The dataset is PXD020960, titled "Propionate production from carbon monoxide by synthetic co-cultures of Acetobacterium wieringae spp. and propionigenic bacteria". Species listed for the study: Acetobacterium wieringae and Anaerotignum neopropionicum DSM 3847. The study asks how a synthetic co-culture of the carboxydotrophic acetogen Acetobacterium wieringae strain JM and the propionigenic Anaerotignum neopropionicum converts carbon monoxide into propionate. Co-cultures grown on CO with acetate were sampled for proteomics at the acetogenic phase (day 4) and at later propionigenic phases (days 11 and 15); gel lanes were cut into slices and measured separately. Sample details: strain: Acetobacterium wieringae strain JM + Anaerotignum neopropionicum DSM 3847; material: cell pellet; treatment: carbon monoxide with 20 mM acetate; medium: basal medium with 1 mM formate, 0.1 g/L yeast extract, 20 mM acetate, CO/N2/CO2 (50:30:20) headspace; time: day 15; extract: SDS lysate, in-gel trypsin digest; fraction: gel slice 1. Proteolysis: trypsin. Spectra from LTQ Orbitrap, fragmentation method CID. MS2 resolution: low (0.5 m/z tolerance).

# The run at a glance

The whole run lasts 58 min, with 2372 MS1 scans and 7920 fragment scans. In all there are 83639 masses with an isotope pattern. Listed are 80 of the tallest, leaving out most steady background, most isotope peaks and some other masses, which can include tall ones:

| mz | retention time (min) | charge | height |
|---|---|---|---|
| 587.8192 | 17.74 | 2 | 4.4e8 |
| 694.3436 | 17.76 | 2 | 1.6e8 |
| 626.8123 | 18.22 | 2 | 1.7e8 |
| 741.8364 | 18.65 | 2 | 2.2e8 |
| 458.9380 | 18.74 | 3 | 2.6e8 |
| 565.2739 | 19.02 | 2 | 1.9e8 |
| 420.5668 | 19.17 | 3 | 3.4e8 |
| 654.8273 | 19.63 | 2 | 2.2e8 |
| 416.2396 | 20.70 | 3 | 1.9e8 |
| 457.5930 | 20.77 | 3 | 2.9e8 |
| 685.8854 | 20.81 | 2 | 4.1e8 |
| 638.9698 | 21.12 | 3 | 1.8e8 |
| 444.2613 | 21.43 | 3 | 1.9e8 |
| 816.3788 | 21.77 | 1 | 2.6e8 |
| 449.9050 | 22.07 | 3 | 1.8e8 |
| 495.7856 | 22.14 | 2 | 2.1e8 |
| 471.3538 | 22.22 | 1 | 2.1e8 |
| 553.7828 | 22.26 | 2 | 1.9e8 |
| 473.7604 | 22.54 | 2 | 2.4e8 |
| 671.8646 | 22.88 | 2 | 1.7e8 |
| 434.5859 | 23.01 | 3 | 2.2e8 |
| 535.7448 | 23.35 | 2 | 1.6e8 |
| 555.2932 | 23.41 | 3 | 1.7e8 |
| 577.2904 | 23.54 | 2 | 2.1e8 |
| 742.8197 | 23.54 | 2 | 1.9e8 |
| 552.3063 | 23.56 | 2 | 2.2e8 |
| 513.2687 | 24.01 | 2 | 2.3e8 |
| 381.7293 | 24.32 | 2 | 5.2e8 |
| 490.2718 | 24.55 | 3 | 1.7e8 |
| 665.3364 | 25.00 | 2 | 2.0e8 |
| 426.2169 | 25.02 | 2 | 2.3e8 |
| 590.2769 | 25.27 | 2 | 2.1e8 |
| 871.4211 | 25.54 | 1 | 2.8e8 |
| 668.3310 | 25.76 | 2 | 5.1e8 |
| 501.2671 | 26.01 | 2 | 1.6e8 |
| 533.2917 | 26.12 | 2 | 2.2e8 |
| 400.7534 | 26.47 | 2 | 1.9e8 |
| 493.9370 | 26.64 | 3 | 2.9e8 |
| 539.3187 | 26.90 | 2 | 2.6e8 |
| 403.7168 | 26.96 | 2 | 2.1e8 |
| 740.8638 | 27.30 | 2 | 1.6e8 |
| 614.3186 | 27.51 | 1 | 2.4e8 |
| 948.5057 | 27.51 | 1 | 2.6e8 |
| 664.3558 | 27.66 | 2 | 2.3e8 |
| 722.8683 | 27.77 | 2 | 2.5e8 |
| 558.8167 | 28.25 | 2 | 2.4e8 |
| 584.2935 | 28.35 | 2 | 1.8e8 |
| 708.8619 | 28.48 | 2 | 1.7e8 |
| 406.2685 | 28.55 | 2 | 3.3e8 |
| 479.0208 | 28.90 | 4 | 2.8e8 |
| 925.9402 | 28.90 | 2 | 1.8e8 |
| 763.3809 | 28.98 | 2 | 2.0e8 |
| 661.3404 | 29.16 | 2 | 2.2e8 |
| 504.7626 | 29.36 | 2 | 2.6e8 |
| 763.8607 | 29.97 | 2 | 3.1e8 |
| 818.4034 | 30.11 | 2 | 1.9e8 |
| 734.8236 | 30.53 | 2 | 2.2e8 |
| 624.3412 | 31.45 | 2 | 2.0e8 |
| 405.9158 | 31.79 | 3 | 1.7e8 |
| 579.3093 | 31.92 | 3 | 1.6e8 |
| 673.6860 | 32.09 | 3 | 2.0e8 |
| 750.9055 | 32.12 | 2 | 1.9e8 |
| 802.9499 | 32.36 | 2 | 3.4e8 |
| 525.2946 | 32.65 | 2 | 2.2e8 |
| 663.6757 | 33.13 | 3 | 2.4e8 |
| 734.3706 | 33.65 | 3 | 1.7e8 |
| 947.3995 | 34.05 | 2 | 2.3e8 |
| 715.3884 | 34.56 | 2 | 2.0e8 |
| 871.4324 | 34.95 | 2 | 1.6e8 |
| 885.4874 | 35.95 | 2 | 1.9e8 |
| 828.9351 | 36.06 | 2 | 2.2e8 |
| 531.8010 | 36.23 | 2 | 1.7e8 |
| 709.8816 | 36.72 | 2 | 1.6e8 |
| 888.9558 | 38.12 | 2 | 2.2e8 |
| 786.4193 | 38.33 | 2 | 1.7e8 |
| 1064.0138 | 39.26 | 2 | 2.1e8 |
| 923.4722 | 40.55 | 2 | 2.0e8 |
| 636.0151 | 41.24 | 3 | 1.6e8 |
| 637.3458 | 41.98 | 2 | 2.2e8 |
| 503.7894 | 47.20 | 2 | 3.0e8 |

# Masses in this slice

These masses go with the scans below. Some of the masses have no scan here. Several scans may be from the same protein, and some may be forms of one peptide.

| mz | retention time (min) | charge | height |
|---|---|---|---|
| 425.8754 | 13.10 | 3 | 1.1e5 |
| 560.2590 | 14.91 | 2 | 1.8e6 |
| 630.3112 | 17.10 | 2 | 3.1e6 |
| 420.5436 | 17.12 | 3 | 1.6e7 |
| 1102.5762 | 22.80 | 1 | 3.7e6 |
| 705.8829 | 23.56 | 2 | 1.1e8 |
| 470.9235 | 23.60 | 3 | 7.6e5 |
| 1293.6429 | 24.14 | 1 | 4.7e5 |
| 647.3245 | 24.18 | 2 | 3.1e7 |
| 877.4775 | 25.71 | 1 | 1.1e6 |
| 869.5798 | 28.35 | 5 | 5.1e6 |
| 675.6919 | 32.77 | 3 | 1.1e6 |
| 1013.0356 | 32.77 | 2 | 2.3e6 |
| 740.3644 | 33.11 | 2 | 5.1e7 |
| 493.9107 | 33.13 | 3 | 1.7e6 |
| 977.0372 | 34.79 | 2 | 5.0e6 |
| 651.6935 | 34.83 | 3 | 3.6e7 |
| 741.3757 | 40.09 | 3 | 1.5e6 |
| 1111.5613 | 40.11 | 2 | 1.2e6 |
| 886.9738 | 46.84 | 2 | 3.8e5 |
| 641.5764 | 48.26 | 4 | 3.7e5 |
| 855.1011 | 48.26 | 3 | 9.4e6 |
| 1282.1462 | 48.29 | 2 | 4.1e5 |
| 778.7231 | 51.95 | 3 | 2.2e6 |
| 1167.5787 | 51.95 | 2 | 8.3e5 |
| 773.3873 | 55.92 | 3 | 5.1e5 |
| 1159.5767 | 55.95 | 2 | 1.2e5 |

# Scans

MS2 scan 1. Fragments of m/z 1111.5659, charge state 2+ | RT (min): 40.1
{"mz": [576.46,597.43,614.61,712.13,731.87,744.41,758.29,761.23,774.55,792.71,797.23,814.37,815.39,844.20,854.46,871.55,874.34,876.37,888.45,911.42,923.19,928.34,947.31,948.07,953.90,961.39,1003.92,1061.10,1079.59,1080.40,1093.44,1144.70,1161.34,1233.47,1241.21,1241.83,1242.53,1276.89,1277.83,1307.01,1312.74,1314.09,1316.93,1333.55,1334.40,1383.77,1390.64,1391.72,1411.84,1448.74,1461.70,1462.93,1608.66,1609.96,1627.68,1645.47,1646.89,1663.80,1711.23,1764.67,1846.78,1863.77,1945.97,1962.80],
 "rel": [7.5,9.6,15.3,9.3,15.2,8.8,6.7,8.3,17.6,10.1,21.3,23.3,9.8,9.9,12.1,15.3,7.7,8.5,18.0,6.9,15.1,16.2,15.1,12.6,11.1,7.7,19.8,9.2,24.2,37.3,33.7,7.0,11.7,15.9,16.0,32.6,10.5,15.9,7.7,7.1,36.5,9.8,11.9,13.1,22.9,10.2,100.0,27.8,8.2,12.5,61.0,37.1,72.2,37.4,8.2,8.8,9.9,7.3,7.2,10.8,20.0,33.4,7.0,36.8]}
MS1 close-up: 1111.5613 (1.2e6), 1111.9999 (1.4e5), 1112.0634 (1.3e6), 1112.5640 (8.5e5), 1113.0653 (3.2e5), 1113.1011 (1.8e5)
Top hit: TNLEGVFAGGDC[Carbamidomethyl]INSGASIVIK, high
Annotation: b6-NH3 (597.43); b7-NH3 (744.41); b7 (761.23); y8 (774.55); b8-H2O (814.37); y17^2+ (854.46); b9-H2O or y9-NH3 (871.55); y9 (888.45); b10-H2O (928.34); y20^2+ (1003.92); y21^2+ (1061.10); y11-NH3 (1144.70); y11 (1161.34); y13 (1333.55); b13 (1334.40); y14 (1390.64); y14 isotope (1391.72); b14 (1448.74); y15 (1461.70); y16 (1608.66); b17 (1663.80); y18 (1764.67); b19-NH3 (1846.78); b19 (1863.77); b20-NH3 (1945.97); b20 (1962.80)

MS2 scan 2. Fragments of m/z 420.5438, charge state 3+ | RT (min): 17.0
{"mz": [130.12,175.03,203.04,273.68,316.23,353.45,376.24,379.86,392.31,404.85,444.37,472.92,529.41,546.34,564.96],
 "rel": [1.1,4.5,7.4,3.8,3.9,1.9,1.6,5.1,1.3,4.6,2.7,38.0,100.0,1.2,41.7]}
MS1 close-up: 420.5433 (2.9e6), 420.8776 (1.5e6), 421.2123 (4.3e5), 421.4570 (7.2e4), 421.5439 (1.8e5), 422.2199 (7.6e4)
Top hit: MALGEPDASGRR, high
Annotation: b2 (203.04); y5^2+ (273.68); b3 (316.23); y7^2+ (379.86); y8^2+ (444.37); y9^2+ (472.92); y10^2+ (529.41); y5 (546.34); y11^2+ (564.96)

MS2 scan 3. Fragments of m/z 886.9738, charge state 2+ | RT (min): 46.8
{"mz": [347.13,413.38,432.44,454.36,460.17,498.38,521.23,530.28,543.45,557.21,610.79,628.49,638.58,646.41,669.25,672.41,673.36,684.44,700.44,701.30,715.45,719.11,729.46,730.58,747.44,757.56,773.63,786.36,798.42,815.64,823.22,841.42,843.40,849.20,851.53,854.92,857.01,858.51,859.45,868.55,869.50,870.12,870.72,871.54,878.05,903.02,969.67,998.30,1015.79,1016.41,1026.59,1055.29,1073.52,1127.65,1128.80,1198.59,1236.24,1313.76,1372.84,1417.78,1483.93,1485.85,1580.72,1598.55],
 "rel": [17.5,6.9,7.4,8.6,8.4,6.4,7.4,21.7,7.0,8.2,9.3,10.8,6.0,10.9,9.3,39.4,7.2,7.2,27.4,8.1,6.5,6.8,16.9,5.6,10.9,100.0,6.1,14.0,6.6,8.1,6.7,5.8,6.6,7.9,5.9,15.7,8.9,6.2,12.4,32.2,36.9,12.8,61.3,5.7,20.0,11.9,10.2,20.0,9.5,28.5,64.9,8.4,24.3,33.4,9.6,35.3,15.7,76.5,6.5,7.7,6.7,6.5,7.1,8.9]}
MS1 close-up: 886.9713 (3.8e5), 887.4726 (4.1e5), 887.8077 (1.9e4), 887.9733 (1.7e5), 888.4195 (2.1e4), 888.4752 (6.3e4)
Top hit: C[Carbamidomethyl]EGIDATGVIGGIELLR, fairly high
Annotation: b3 (347.13); b4 (460.17); y4 (530.28); b5-H2O (557.21); b6 (646.41); y6 (700.44); y6 isotope (701.30); b7-H2O (729.46); b7-H2O isotope (730.58); b7 (747.44); y7 (757.56); b8-H2O (786.36); y8 (870.72); y8 isotope (871.54); precursor-H2O^2+ (878.05); y9 (969.67); b10 (1016.41); y10 (1026.59); b11 (1073.52); y11 (1127.65); y11 isotope (1128.80); y12 (1198.59); y13 (1313.76); b14 (1372.84); y15 (1483.93); b15 (1485.85); b16-H2O (1580.72)

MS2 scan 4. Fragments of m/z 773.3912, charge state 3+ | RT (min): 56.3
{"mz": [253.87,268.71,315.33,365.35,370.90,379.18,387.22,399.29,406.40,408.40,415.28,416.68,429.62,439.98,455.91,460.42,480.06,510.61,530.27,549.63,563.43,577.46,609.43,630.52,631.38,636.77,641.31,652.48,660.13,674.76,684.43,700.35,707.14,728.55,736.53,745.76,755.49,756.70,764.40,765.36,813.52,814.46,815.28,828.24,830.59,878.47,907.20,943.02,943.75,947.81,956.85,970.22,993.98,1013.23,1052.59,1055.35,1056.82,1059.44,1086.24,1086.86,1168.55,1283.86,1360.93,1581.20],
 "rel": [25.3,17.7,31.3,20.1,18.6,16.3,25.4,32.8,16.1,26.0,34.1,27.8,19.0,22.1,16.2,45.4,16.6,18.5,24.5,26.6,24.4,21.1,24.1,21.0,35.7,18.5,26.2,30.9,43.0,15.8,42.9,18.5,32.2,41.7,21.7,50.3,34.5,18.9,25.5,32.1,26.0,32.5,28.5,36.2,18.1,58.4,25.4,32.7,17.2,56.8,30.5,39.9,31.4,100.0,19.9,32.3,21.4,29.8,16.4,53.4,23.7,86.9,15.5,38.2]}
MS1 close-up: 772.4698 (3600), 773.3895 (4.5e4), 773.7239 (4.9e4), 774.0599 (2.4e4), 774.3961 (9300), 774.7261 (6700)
Top hit: AEMPAEAIEIIEAEEEGVIFK, fairly high
Annotation: y4^2+ (253.87); y5 (563.43); b7 (700.35); b8 (813.52); b16^2+ (878.47); b17^2+ (907.20); b18^2+ (956.85); y18^2+ (993.98); b19^2+ (1013.23); b10 (1055.35); y19^2+ (1059.44); b20^2+ (1086.86); b11 (1168.55)

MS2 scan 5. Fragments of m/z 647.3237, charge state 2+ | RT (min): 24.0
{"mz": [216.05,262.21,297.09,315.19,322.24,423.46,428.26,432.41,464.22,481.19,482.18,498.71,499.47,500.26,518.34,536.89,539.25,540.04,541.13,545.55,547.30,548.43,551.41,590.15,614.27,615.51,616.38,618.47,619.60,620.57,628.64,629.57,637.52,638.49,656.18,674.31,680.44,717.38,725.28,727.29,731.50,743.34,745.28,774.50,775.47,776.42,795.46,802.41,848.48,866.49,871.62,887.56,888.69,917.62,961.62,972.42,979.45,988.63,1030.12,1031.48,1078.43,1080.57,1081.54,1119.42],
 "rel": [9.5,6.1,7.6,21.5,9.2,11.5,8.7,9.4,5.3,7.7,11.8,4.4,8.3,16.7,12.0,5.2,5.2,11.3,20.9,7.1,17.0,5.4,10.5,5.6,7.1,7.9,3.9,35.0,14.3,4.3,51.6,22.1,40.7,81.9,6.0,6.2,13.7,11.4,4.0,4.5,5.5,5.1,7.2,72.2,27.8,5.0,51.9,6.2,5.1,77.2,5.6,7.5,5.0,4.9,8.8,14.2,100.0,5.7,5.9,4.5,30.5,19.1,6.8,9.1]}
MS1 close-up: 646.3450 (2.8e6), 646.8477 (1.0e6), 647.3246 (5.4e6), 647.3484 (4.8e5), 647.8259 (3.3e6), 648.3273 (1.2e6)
Top hit: NTVLADEQTFR, high
Annotation: b2 (216.05); b3-H2O (297.09); b3 (315.19); y2 (322.24); y3 (423.46); b4 (428.26); b5 (499.47); y9^2+ (540.04); y4 (551.41); b6 (614.27); precursor-H2O^2+ (638.49); y5 (680.44); b7-H2O (725.28); b7 (743.34); y6 (795.46); y7-H2O (848.48); y7 (866.49); b8 (871.62); y8-H2O (961.62); b9 (972.42); y8 (979.45); y9 (1078.43); b10 (1119.42)

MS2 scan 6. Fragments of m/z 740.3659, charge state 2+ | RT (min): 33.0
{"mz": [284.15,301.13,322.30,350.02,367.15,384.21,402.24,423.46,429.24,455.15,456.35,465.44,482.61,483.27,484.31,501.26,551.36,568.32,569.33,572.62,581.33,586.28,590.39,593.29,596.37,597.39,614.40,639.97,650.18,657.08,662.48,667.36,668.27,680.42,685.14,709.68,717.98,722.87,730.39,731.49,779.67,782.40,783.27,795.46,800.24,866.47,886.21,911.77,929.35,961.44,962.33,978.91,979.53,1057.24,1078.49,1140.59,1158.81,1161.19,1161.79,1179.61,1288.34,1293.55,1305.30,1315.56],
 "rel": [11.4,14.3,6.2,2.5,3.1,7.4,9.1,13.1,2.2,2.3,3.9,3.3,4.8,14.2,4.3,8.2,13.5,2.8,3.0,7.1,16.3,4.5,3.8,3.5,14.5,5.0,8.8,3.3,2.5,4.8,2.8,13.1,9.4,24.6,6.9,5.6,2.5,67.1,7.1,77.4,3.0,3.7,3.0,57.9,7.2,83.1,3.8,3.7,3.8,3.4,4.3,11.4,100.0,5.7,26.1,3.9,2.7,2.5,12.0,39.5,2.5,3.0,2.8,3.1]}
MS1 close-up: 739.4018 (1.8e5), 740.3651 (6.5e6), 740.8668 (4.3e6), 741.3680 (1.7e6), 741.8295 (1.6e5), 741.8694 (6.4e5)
Against scan 5, the neutral mass is about 186.08 Da heavier. Recurring here: that scan's y2, y3, y4, y5, y6, y7, y8 and y9. Shifted by that mass: scan 5's b2 to 402.24 (b3 here), b3 to 501.26 (b4 here), b4 to 614.40 (b5 here), b7 to 929.35 (b8 here).
Top hit: WNTVLADEQTFR, high
Annotation: b2-NH3 (284.15); b2 (301.13); y2 (322.30); b3-H2O (384.21); b3 (402.24); y3 (423.46); b4-H2O (483.27); b4 (501.26); y4 (551.36); y10-H2O^2+ (581.33); y10^2+ (590.39); b5-H2O (596.37); b5 (614.40); b6-H2O (667.36); y5 (680.42); precursor-H2O^2+ (731.49); b7-H2O (782.40); y6 (795.46); y7 (866.47); b8 (929.35); y8-H2O (961.44); y8 (979.53); y9 (1078.49); b10-H2O (1140.59); y10 (1179.61)

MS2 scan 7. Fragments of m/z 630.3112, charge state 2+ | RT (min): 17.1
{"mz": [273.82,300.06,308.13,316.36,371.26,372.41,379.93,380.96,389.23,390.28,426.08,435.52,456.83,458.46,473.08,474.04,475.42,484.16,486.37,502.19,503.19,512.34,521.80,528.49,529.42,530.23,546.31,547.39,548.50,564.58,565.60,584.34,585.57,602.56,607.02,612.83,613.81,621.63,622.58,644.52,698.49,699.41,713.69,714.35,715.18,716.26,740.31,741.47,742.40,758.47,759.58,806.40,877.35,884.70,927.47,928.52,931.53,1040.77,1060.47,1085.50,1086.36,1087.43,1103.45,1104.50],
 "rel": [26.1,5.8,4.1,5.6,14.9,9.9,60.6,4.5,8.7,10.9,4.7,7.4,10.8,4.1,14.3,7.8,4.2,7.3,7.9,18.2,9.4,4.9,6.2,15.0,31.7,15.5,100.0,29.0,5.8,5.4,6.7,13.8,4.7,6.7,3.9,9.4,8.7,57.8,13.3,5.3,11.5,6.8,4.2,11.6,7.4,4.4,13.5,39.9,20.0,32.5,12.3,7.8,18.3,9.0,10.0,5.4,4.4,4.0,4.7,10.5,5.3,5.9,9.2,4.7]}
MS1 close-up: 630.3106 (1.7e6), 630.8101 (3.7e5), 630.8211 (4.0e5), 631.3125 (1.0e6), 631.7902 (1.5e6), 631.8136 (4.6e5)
Same neutral mass as scan 2, in a different charge state and at about the same time. Recurring here: that scan's y5, y7^2+, y9^2+ and y10^2+.
Top hit: MALGEPDASGRR, high
Annotation: y3-NH3 (371.26); y7^2+ (379.93); y9^2+ (473.08); b5-H2O (484.16); b5 (502.19); y10^2+ (529.42); y5 (546.31); y5 isotope (547.39); precursor-H2O^2+ (621.63); b7 (714.35); y7-H2O (740.31); y7 (758.47); y7 isotope (759.58); y9-NH3 (927.47); y9-NH3 isotope (928.52); b11 (1085.50); b11 isotope (1086.36)

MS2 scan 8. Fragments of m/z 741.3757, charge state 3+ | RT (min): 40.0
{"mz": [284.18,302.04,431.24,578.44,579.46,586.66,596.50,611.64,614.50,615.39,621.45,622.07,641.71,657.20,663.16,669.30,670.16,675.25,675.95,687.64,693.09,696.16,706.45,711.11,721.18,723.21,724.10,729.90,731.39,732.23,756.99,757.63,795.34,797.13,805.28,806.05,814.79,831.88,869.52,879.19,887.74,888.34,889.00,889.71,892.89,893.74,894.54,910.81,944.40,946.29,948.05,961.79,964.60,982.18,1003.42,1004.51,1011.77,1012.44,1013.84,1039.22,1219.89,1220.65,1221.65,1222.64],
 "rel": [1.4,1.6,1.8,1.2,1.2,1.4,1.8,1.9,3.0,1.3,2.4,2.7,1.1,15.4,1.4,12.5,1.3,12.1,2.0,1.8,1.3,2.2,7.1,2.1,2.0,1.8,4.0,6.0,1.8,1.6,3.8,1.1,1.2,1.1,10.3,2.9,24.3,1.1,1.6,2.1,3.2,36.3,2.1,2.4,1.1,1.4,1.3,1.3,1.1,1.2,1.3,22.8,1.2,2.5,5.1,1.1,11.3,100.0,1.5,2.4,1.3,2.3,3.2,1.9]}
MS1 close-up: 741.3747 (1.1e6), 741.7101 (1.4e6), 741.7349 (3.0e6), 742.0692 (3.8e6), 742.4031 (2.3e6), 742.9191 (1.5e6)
Top hit: TNLEGVFAGGDC[Carbamidomethyl]INSGASIVIK, fairly high
Annotation: b6 (614.50); b6 isotope (615.39); y14^2+ (696.16); y16^2+ (805.28); y9 (888.34); b9 (889.71); b20^2+ (982.18); b12 (1221.65); b12 isotope (1222.64)

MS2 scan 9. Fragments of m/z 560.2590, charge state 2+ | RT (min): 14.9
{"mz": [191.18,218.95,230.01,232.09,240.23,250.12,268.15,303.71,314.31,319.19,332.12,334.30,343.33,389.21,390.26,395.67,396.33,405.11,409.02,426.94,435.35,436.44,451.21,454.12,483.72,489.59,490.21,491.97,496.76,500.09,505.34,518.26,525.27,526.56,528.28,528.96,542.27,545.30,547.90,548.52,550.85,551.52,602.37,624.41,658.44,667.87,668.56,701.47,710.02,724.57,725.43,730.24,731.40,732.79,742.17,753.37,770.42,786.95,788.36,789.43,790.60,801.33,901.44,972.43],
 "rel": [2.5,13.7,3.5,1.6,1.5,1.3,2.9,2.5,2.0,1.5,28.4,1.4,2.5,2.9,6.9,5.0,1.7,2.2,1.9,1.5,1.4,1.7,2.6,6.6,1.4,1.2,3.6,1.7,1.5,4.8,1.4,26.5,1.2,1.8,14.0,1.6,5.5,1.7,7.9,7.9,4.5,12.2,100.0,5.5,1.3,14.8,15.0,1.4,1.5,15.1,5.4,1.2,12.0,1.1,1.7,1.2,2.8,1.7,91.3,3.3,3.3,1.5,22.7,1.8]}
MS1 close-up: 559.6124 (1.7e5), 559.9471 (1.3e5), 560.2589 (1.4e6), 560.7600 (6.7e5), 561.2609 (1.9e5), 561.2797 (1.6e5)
Top hit: M[Oxidation]ALGEPDASGR, high
Annotation: a2 (191.18); b2 (218.95); b3 (332.12); b4 (389.21); y4 (390.26); y9^2+ (451.21); a5 (490.21); b5 (518.26); precursor-H2O^2+ (551.52); y6 (602.37); y7 (731.40); y8-H2O (770.42); y8 (788.36); y8 isotope (789.43); y9 (901.44)

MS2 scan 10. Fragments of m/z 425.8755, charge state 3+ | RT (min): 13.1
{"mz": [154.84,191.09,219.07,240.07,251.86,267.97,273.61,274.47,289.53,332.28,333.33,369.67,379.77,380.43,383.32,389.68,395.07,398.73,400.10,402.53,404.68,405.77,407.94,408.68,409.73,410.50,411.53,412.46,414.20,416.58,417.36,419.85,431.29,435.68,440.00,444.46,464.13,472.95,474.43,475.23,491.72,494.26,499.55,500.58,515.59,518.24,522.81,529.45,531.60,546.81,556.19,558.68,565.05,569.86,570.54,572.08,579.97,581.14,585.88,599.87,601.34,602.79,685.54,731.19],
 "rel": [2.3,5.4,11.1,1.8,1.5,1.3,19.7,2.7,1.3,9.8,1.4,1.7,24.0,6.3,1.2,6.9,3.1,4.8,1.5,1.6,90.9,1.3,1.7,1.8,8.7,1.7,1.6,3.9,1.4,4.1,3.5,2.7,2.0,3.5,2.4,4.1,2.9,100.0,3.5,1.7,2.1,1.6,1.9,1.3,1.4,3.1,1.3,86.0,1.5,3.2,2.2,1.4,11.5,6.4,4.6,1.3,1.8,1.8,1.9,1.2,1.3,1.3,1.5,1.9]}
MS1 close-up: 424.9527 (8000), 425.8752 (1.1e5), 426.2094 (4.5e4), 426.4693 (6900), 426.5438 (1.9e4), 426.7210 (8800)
Against scan 2, the neutral mass is about 16.00 Da heavier. Recurring here: scan 2's y5^2+, y7^2+, y8^2+, y9^2+, y10^2+ and y11^2+. Moved by the same mass: scan 2's b2 to 219.07, b3 to 332.28.
Top hit: M[Oxidation]ALGEPDASGRR, high
Annotation: a2 (191.09); b2 (219.07); y5^2+ (273.61); b3 (332.28); y7^2+ (379.77); y8^2+ (444.46); y9^2+ (472.95); b5 (518.24); y10^2+ (529.45); y11^2+ (565.05)

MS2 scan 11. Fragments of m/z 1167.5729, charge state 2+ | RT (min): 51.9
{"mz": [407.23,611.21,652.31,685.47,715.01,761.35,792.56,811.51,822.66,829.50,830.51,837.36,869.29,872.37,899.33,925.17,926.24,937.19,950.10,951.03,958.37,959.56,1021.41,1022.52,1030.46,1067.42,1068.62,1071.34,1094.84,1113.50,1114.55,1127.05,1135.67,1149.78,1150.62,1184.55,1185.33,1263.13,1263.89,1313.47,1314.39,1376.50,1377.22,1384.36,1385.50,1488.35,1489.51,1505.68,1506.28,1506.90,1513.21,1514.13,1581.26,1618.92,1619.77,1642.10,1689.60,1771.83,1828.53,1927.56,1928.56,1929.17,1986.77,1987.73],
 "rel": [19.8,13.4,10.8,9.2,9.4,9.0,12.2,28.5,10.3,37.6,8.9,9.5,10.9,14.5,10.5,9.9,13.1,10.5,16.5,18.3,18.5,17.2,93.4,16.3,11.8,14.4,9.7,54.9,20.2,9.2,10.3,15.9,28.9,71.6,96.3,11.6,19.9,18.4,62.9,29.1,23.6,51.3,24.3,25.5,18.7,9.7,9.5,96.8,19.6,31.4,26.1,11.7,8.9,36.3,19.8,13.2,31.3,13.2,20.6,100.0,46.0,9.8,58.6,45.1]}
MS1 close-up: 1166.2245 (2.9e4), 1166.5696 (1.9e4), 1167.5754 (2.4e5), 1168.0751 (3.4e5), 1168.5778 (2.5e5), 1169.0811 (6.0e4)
Against scan 4, this peptide measures about 15.98 Da heavier. Moved by the same mass, divided by the ion's charge: that scan's b8 to 829.50, b10 to 1071.34, b11 to 1184.55, y19^2+ to 1067.42.
Top hit: AEM[Oxidation]PAEAIEIIEAEEEGVIFK, high
Annotation: y3 (407.23); b8 (829.50); b8 isotope (830.51); y8 (950.10); b9 (958.37); y9 (1021.41); y9 isotope (1022.52); y19^2+ (1067.42); b10 (1071.34); y10 (1150.62); b11 (1184.55); y11 (1263.89); b12 (1313.47); b12 isotope (1314.39); y12 (1376.50); b13 (1384.36); b13 isotope (1385.50); y13 (1505.68); y14 (1618.92); y14 isotope (1619.77); y15 (1689.60); b16 (1771.83); b17 (1828.53); b18 (1927.56); b18 isotope (1928.56); y18 (1986.77); y18 isotope (1987.73)

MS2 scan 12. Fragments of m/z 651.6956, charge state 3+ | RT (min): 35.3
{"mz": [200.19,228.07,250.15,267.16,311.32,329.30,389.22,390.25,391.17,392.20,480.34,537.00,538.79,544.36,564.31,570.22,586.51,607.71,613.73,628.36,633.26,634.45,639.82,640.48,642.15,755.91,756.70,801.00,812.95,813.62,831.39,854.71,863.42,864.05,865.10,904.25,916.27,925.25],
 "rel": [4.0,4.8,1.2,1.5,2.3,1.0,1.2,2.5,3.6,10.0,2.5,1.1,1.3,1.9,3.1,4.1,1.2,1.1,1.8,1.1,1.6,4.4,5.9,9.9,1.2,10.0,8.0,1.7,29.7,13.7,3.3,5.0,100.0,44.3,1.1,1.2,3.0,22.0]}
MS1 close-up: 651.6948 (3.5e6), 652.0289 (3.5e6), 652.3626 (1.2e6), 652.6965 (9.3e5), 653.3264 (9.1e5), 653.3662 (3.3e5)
Top hit: NLTNPIEVIKGDDGQIVK, high
Annotation: a2 (200.19); b2 (228.07); b7^2+ (392.20); y9^2+ (480.34); y14^2+ (755.91); y15^2+ (812.95); y8 (831.39); y16^2+ (863.42)

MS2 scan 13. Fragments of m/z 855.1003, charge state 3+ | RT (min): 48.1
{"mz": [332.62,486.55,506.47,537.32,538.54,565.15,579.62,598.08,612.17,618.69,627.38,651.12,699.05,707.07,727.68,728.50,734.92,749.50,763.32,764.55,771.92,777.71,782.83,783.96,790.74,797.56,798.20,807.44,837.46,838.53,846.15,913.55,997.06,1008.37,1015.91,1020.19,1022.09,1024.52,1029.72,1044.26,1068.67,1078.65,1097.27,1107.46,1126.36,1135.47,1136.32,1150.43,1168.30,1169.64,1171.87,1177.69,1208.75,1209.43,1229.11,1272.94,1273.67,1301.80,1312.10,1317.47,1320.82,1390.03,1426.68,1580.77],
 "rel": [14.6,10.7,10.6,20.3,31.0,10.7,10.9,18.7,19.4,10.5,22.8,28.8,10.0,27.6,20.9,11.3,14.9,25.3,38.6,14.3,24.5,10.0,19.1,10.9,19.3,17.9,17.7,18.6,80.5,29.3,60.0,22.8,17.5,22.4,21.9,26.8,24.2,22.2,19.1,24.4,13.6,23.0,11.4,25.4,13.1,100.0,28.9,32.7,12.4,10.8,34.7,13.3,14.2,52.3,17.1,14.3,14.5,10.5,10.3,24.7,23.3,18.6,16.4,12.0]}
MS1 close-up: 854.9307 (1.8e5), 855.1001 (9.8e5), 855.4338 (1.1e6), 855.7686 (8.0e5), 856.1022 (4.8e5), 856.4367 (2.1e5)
Relative to scan 4, this peptide measures about 245.13 Da heavier. Moved by the same mass, divided by the ion's charge: that scan's b17^2+ to 1029.72 (b19^2+ here), b19^2+ to 1135.47 (b21^2+ here), b20^2+ to 1209.43 (b22^2+ here).
Top hit: TKAEM[Oxidation]PAEAIEIIEAEEEGVIFK, fairly high
Annotation: y4 (506.47); b12^2+ (651.12); b14-H2O^2+ or b14-NH3^2+ (763.32); b14^2+ (771.92); b15^2+ (807.44); b19^2+ (1029.72); b21^2+ (1135.47); y10 (1150.43); b22^2+ (1209.43)

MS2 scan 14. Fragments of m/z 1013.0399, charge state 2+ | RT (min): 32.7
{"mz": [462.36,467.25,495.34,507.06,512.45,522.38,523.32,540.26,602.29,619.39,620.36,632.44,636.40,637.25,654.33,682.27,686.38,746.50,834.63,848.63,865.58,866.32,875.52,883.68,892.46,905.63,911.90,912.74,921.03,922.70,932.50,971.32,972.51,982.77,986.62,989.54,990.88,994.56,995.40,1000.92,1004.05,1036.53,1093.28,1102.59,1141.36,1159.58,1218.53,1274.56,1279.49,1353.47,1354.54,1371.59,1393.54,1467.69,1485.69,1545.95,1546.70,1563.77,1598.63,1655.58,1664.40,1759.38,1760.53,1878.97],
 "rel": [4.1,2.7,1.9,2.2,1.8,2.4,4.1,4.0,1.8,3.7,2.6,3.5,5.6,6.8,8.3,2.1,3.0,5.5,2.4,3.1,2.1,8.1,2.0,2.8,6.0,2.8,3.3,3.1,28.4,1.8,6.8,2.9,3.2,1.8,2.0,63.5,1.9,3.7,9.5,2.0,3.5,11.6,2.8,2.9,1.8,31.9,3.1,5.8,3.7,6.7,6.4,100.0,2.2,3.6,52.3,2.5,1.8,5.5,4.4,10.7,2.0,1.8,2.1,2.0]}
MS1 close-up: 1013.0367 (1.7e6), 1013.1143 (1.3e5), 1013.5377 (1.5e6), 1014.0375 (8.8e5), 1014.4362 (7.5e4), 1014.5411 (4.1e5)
Top hit: AIGQGINPDGIGGENGLTLTK, high
Annotation: y4 (462.36); b6-H2O (522.38); b6-NH3 (523.32); b6 (540.26); y6 (632.44); b7-H2O (636.40); b7-NH3 (637.25); b7 (654.33); y14^2+ (686.38); y7 (746.50); b9 (866.32); y8 (875.52); y18^2+ (892.46); y19^2+ (921.03); y9 (932.50); y10-H2O (971.32); y10-NH3 (972.51); y10 (989.54); precursor-H2O^2+ (1004.05); b11 (1036.53); y11 (1102.59); y12 (1159.58); y13 (1274.56); b14 (1279.49); y14 (1371.59); b15 (1393.54); y15-H2O (1467.69); y15 (1485.69); b17-NH3 (1546.70); b17 (1563.77); y16 (1598.63); y17 (1655.58); b20 (1878.97)

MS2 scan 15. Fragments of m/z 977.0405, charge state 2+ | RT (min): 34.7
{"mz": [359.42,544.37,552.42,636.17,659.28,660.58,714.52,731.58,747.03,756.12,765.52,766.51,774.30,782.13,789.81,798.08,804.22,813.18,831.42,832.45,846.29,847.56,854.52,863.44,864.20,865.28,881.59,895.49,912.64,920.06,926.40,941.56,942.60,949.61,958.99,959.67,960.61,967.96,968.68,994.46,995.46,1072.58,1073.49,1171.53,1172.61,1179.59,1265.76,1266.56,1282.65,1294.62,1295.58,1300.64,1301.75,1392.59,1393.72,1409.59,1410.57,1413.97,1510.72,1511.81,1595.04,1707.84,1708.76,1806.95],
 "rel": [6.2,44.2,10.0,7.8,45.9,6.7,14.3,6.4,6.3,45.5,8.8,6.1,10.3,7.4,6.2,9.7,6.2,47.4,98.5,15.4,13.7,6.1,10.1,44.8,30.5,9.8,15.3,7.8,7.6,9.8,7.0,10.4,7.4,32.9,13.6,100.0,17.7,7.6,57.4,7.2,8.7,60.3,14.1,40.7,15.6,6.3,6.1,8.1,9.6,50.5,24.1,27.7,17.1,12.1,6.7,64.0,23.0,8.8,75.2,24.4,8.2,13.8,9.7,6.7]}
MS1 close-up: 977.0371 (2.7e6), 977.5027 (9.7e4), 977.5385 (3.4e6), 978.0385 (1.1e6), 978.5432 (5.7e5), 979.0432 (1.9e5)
The same neutral mass as scan 12, at another charge. The peaks in common include that scan's y8, y14^2+ and y15^2+.
Top hit: NLTNPIEVIKGDDGQIVK, high
Annotation: y3 (359.42); y5 (544.37); b6-NH3 (636.17); y6 (659.28); y14-H2O^2+ (747.03); y14^2+ (756.12); b7-NH3 (765.52); y7 (774.30); b7 (782.13); b15^2+ (798.08); y15^2+ (813.18); y8 (831.42); y8 isotope (832.45); b16^2+ or y16-H2O^2+ (854.52); b8-H2O or y16^2+ (863.44); b8 (881.59); y17^2+ (920.06); y9-H2O (941.56); y9-H2O isotope (942.60); y9 (959.67); y9 isotope (960.61); precursor-H2O^2+ (967.96); b9 (994.46); y10 (1072.58); y10 isotope (1073.49); y11 (1171.53); y11 isotope (1172.61); b11 (1179.59); a12 (1266.56); y12-H2O (1282.65); b12 (1294.62); b12 isotope (1295.58); y12 (1300.64); y12 isotope (1301.75); b13-NH3 (1392.59); b13-NH3 isotope (1393.72); b13 (1409.59); b13 isotope (1410.57); y13 (1413.97); y14 (1510.72); y14 isotope (1511.81); b16 (1707.84); b16 isotope (1708.76); b17 (1806.95)

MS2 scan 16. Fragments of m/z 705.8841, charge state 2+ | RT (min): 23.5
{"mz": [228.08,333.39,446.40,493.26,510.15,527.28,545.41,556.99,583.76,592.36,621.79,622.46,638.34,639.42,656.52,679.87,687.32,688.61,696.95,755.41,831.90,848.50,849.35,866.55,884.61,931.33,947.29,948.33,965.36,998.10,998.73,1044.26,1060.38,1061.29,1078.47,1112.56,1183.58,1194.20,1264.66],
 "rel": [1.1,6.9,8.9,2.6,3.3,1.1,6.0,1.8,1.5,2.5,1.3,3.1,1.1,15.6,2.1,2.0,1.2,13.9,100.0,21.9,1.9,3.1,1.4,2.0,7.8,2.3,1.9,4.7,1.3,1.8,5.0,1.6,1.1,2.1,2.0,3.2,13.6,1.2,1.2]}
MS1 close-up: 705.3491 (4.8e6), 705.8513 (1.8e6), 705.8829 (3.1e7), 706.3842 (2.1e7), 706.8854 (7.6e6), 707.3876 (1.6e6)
Top hit: QVANNEPIVLGEK, high
Annotation: y3 (333.39); y4 (446.40); b5-NH3 (510.15); y5 (545.41); y11^2+ (592.36); b6-NH3 (639.42); b6 (656.52); precursor-H2O^2+ (696.95); y7 (755.41); b8-H2O (848.50); y8 (884.61); y9 (998.73); y10 (1112.56); y11 (1183.58)

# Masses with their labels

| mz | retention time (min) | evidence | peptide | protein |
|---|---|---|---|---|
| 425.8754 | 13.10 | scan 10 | M[Oxidation]ALGEPDASGRR | Molybdopterin-dependent oxidoreductase (A0A5D0WW32) |
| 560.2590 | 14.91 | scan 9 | M[Oxidation]ALGEPDASGR | Molybdopterin-dependent oxidoreductase (A0A5D0WW32) |
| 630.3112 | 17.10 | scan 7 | MALGEPDASGRR | Molybdopterin-dependent oxidoreductase (A0A5D0WW32) |
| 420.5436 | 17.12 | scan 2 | MALGEPDASGRR | Molybdopterin-dependent oxidoreductase (A0A5D0WW32) |
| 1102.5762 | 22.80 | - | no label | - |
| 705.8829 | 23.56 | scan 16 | QVANNEPIVLGEK | Molybdopterin-dependent oxidoreductase (A0A5D0WW32) |
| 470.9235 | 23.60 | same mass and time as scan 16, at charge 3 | QVANNEPIVLGEK | Molybdopterin-dependent oxidoreductase (A0A5D0WW32) |
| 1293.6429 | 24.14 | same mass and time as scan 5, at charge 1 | NTVLADEQTFR | Molybdopterin-dependent oxidoreductase (A0A5D0WW32) |
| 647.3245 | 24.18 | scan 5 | NTVLADEQTFR | Molybdopterin-dependent oxidoreductase (A0A5D0WW32) |
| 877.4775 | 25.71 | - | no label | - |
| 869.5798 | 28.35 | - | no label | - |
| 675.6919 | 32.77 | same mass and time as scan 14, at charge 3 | AIGQGINPDGIGGENGLTLTK | Molybdopterin-dependent oxidoreductase (A0A5D0WW32) |
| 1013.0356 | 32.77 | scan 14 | AIGQGINPDGIGGENGLTLTK | Molybdopterin-dependent oxidoreductase (A0A5D0WW32) |
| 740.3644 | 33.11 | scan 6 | WNTVLADEQTFR | Molybdopterin-dependent oxidoreductase (A0A5D0WW32) |
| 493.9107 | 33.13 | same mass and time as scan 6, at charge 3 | WNTVLADEQTFR | Molybdopterin-dependent oxidoreductase (A0A5D0WW32) |
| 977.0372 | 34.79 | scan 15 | NLTNPIEVIKGDDGQIVK | Molybdopterin-dependent oxidoreductase (A0A5D0WW32) |
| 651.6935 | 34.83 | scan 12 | NLTNPIEVIKGDDGQIVK | Molybdopterin-dependent oxidoreductase (A0A5D0WW32) |
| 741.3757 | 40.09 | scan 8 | TNLEGVFAGGDC[Carbamidomethyl]INSGASIVIK | Molybdopterin-dependent oxidoreductase (A0A5D0WW32) |
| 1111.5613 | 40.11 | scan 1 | TNLEGVFAGGDC[Carbamidomethyl]INSGASIVIK | Molybdopterin-dependent oxidoreductase (A0A5D0WW32) |
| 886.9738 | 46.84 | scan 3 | C[Carbamidomethyl]EGIDATGVIGGIELLR | Molybdopterin-dependent oxidoreductase (A0A5D0WW32) |
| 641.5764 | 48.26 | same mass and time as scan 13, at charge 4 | TKAEM[Oxidation]PAEAIEIIEAEEEGVIFK | Molybdopterin-dependent oxidoreductase (A0A5D0WW32) |
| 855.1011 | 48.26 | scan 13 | TKAEM[Oxidation]PAEAIEIIEAEEEGVIFK | Molybdopterin-dependent oxidoreductase (A0A5D0WW32) |
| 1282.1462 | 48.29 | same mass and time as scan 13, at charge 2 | TKAEM[Oxidation]PAEAIEIIEAEEEGVIFK | Molybdopterin-dependent oxidoreductase (A0A5D0WW32) |
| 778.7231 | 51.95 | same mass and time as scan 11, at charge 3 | AEM[Oxidation]PAEAIEIIEAEEEGVIFK | Molybdopterin-dependent oxidoreductase (A0A5D0WW32) |
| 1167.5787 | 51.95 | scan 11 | AEM[Oxidation]PAEAIEIIEAEEEGVIFK | Molybdopterin-dependent oxidoreductase (A0A5D0WW32) |
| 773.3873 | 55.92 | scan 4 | AEMPAEAIEIIEAEEEGVIFK | Molybdopterin-dependent oxidoreductase (A0A5D0WW32) |
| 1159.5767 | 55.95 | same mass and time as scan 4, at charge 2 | AEMPAEAIEIIEAEEEGVIFK | Molybdopterin-dependent oxidoreductase (A0A5D0WW32) |

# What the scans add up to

- Scans 1, 2, 3, 4, 5, 6, 7, 8, 9, 10, 11, 12, 13, 14, 15 and 16: 11 peptides of Molybdopterin-dependent oxidoreductase (FXB42_01835, A0A5D0WW32, Acetobacterium wieringae). These scans cover residues 295-324, 356-396, 402-413 and 433-487 of its 1171 residues.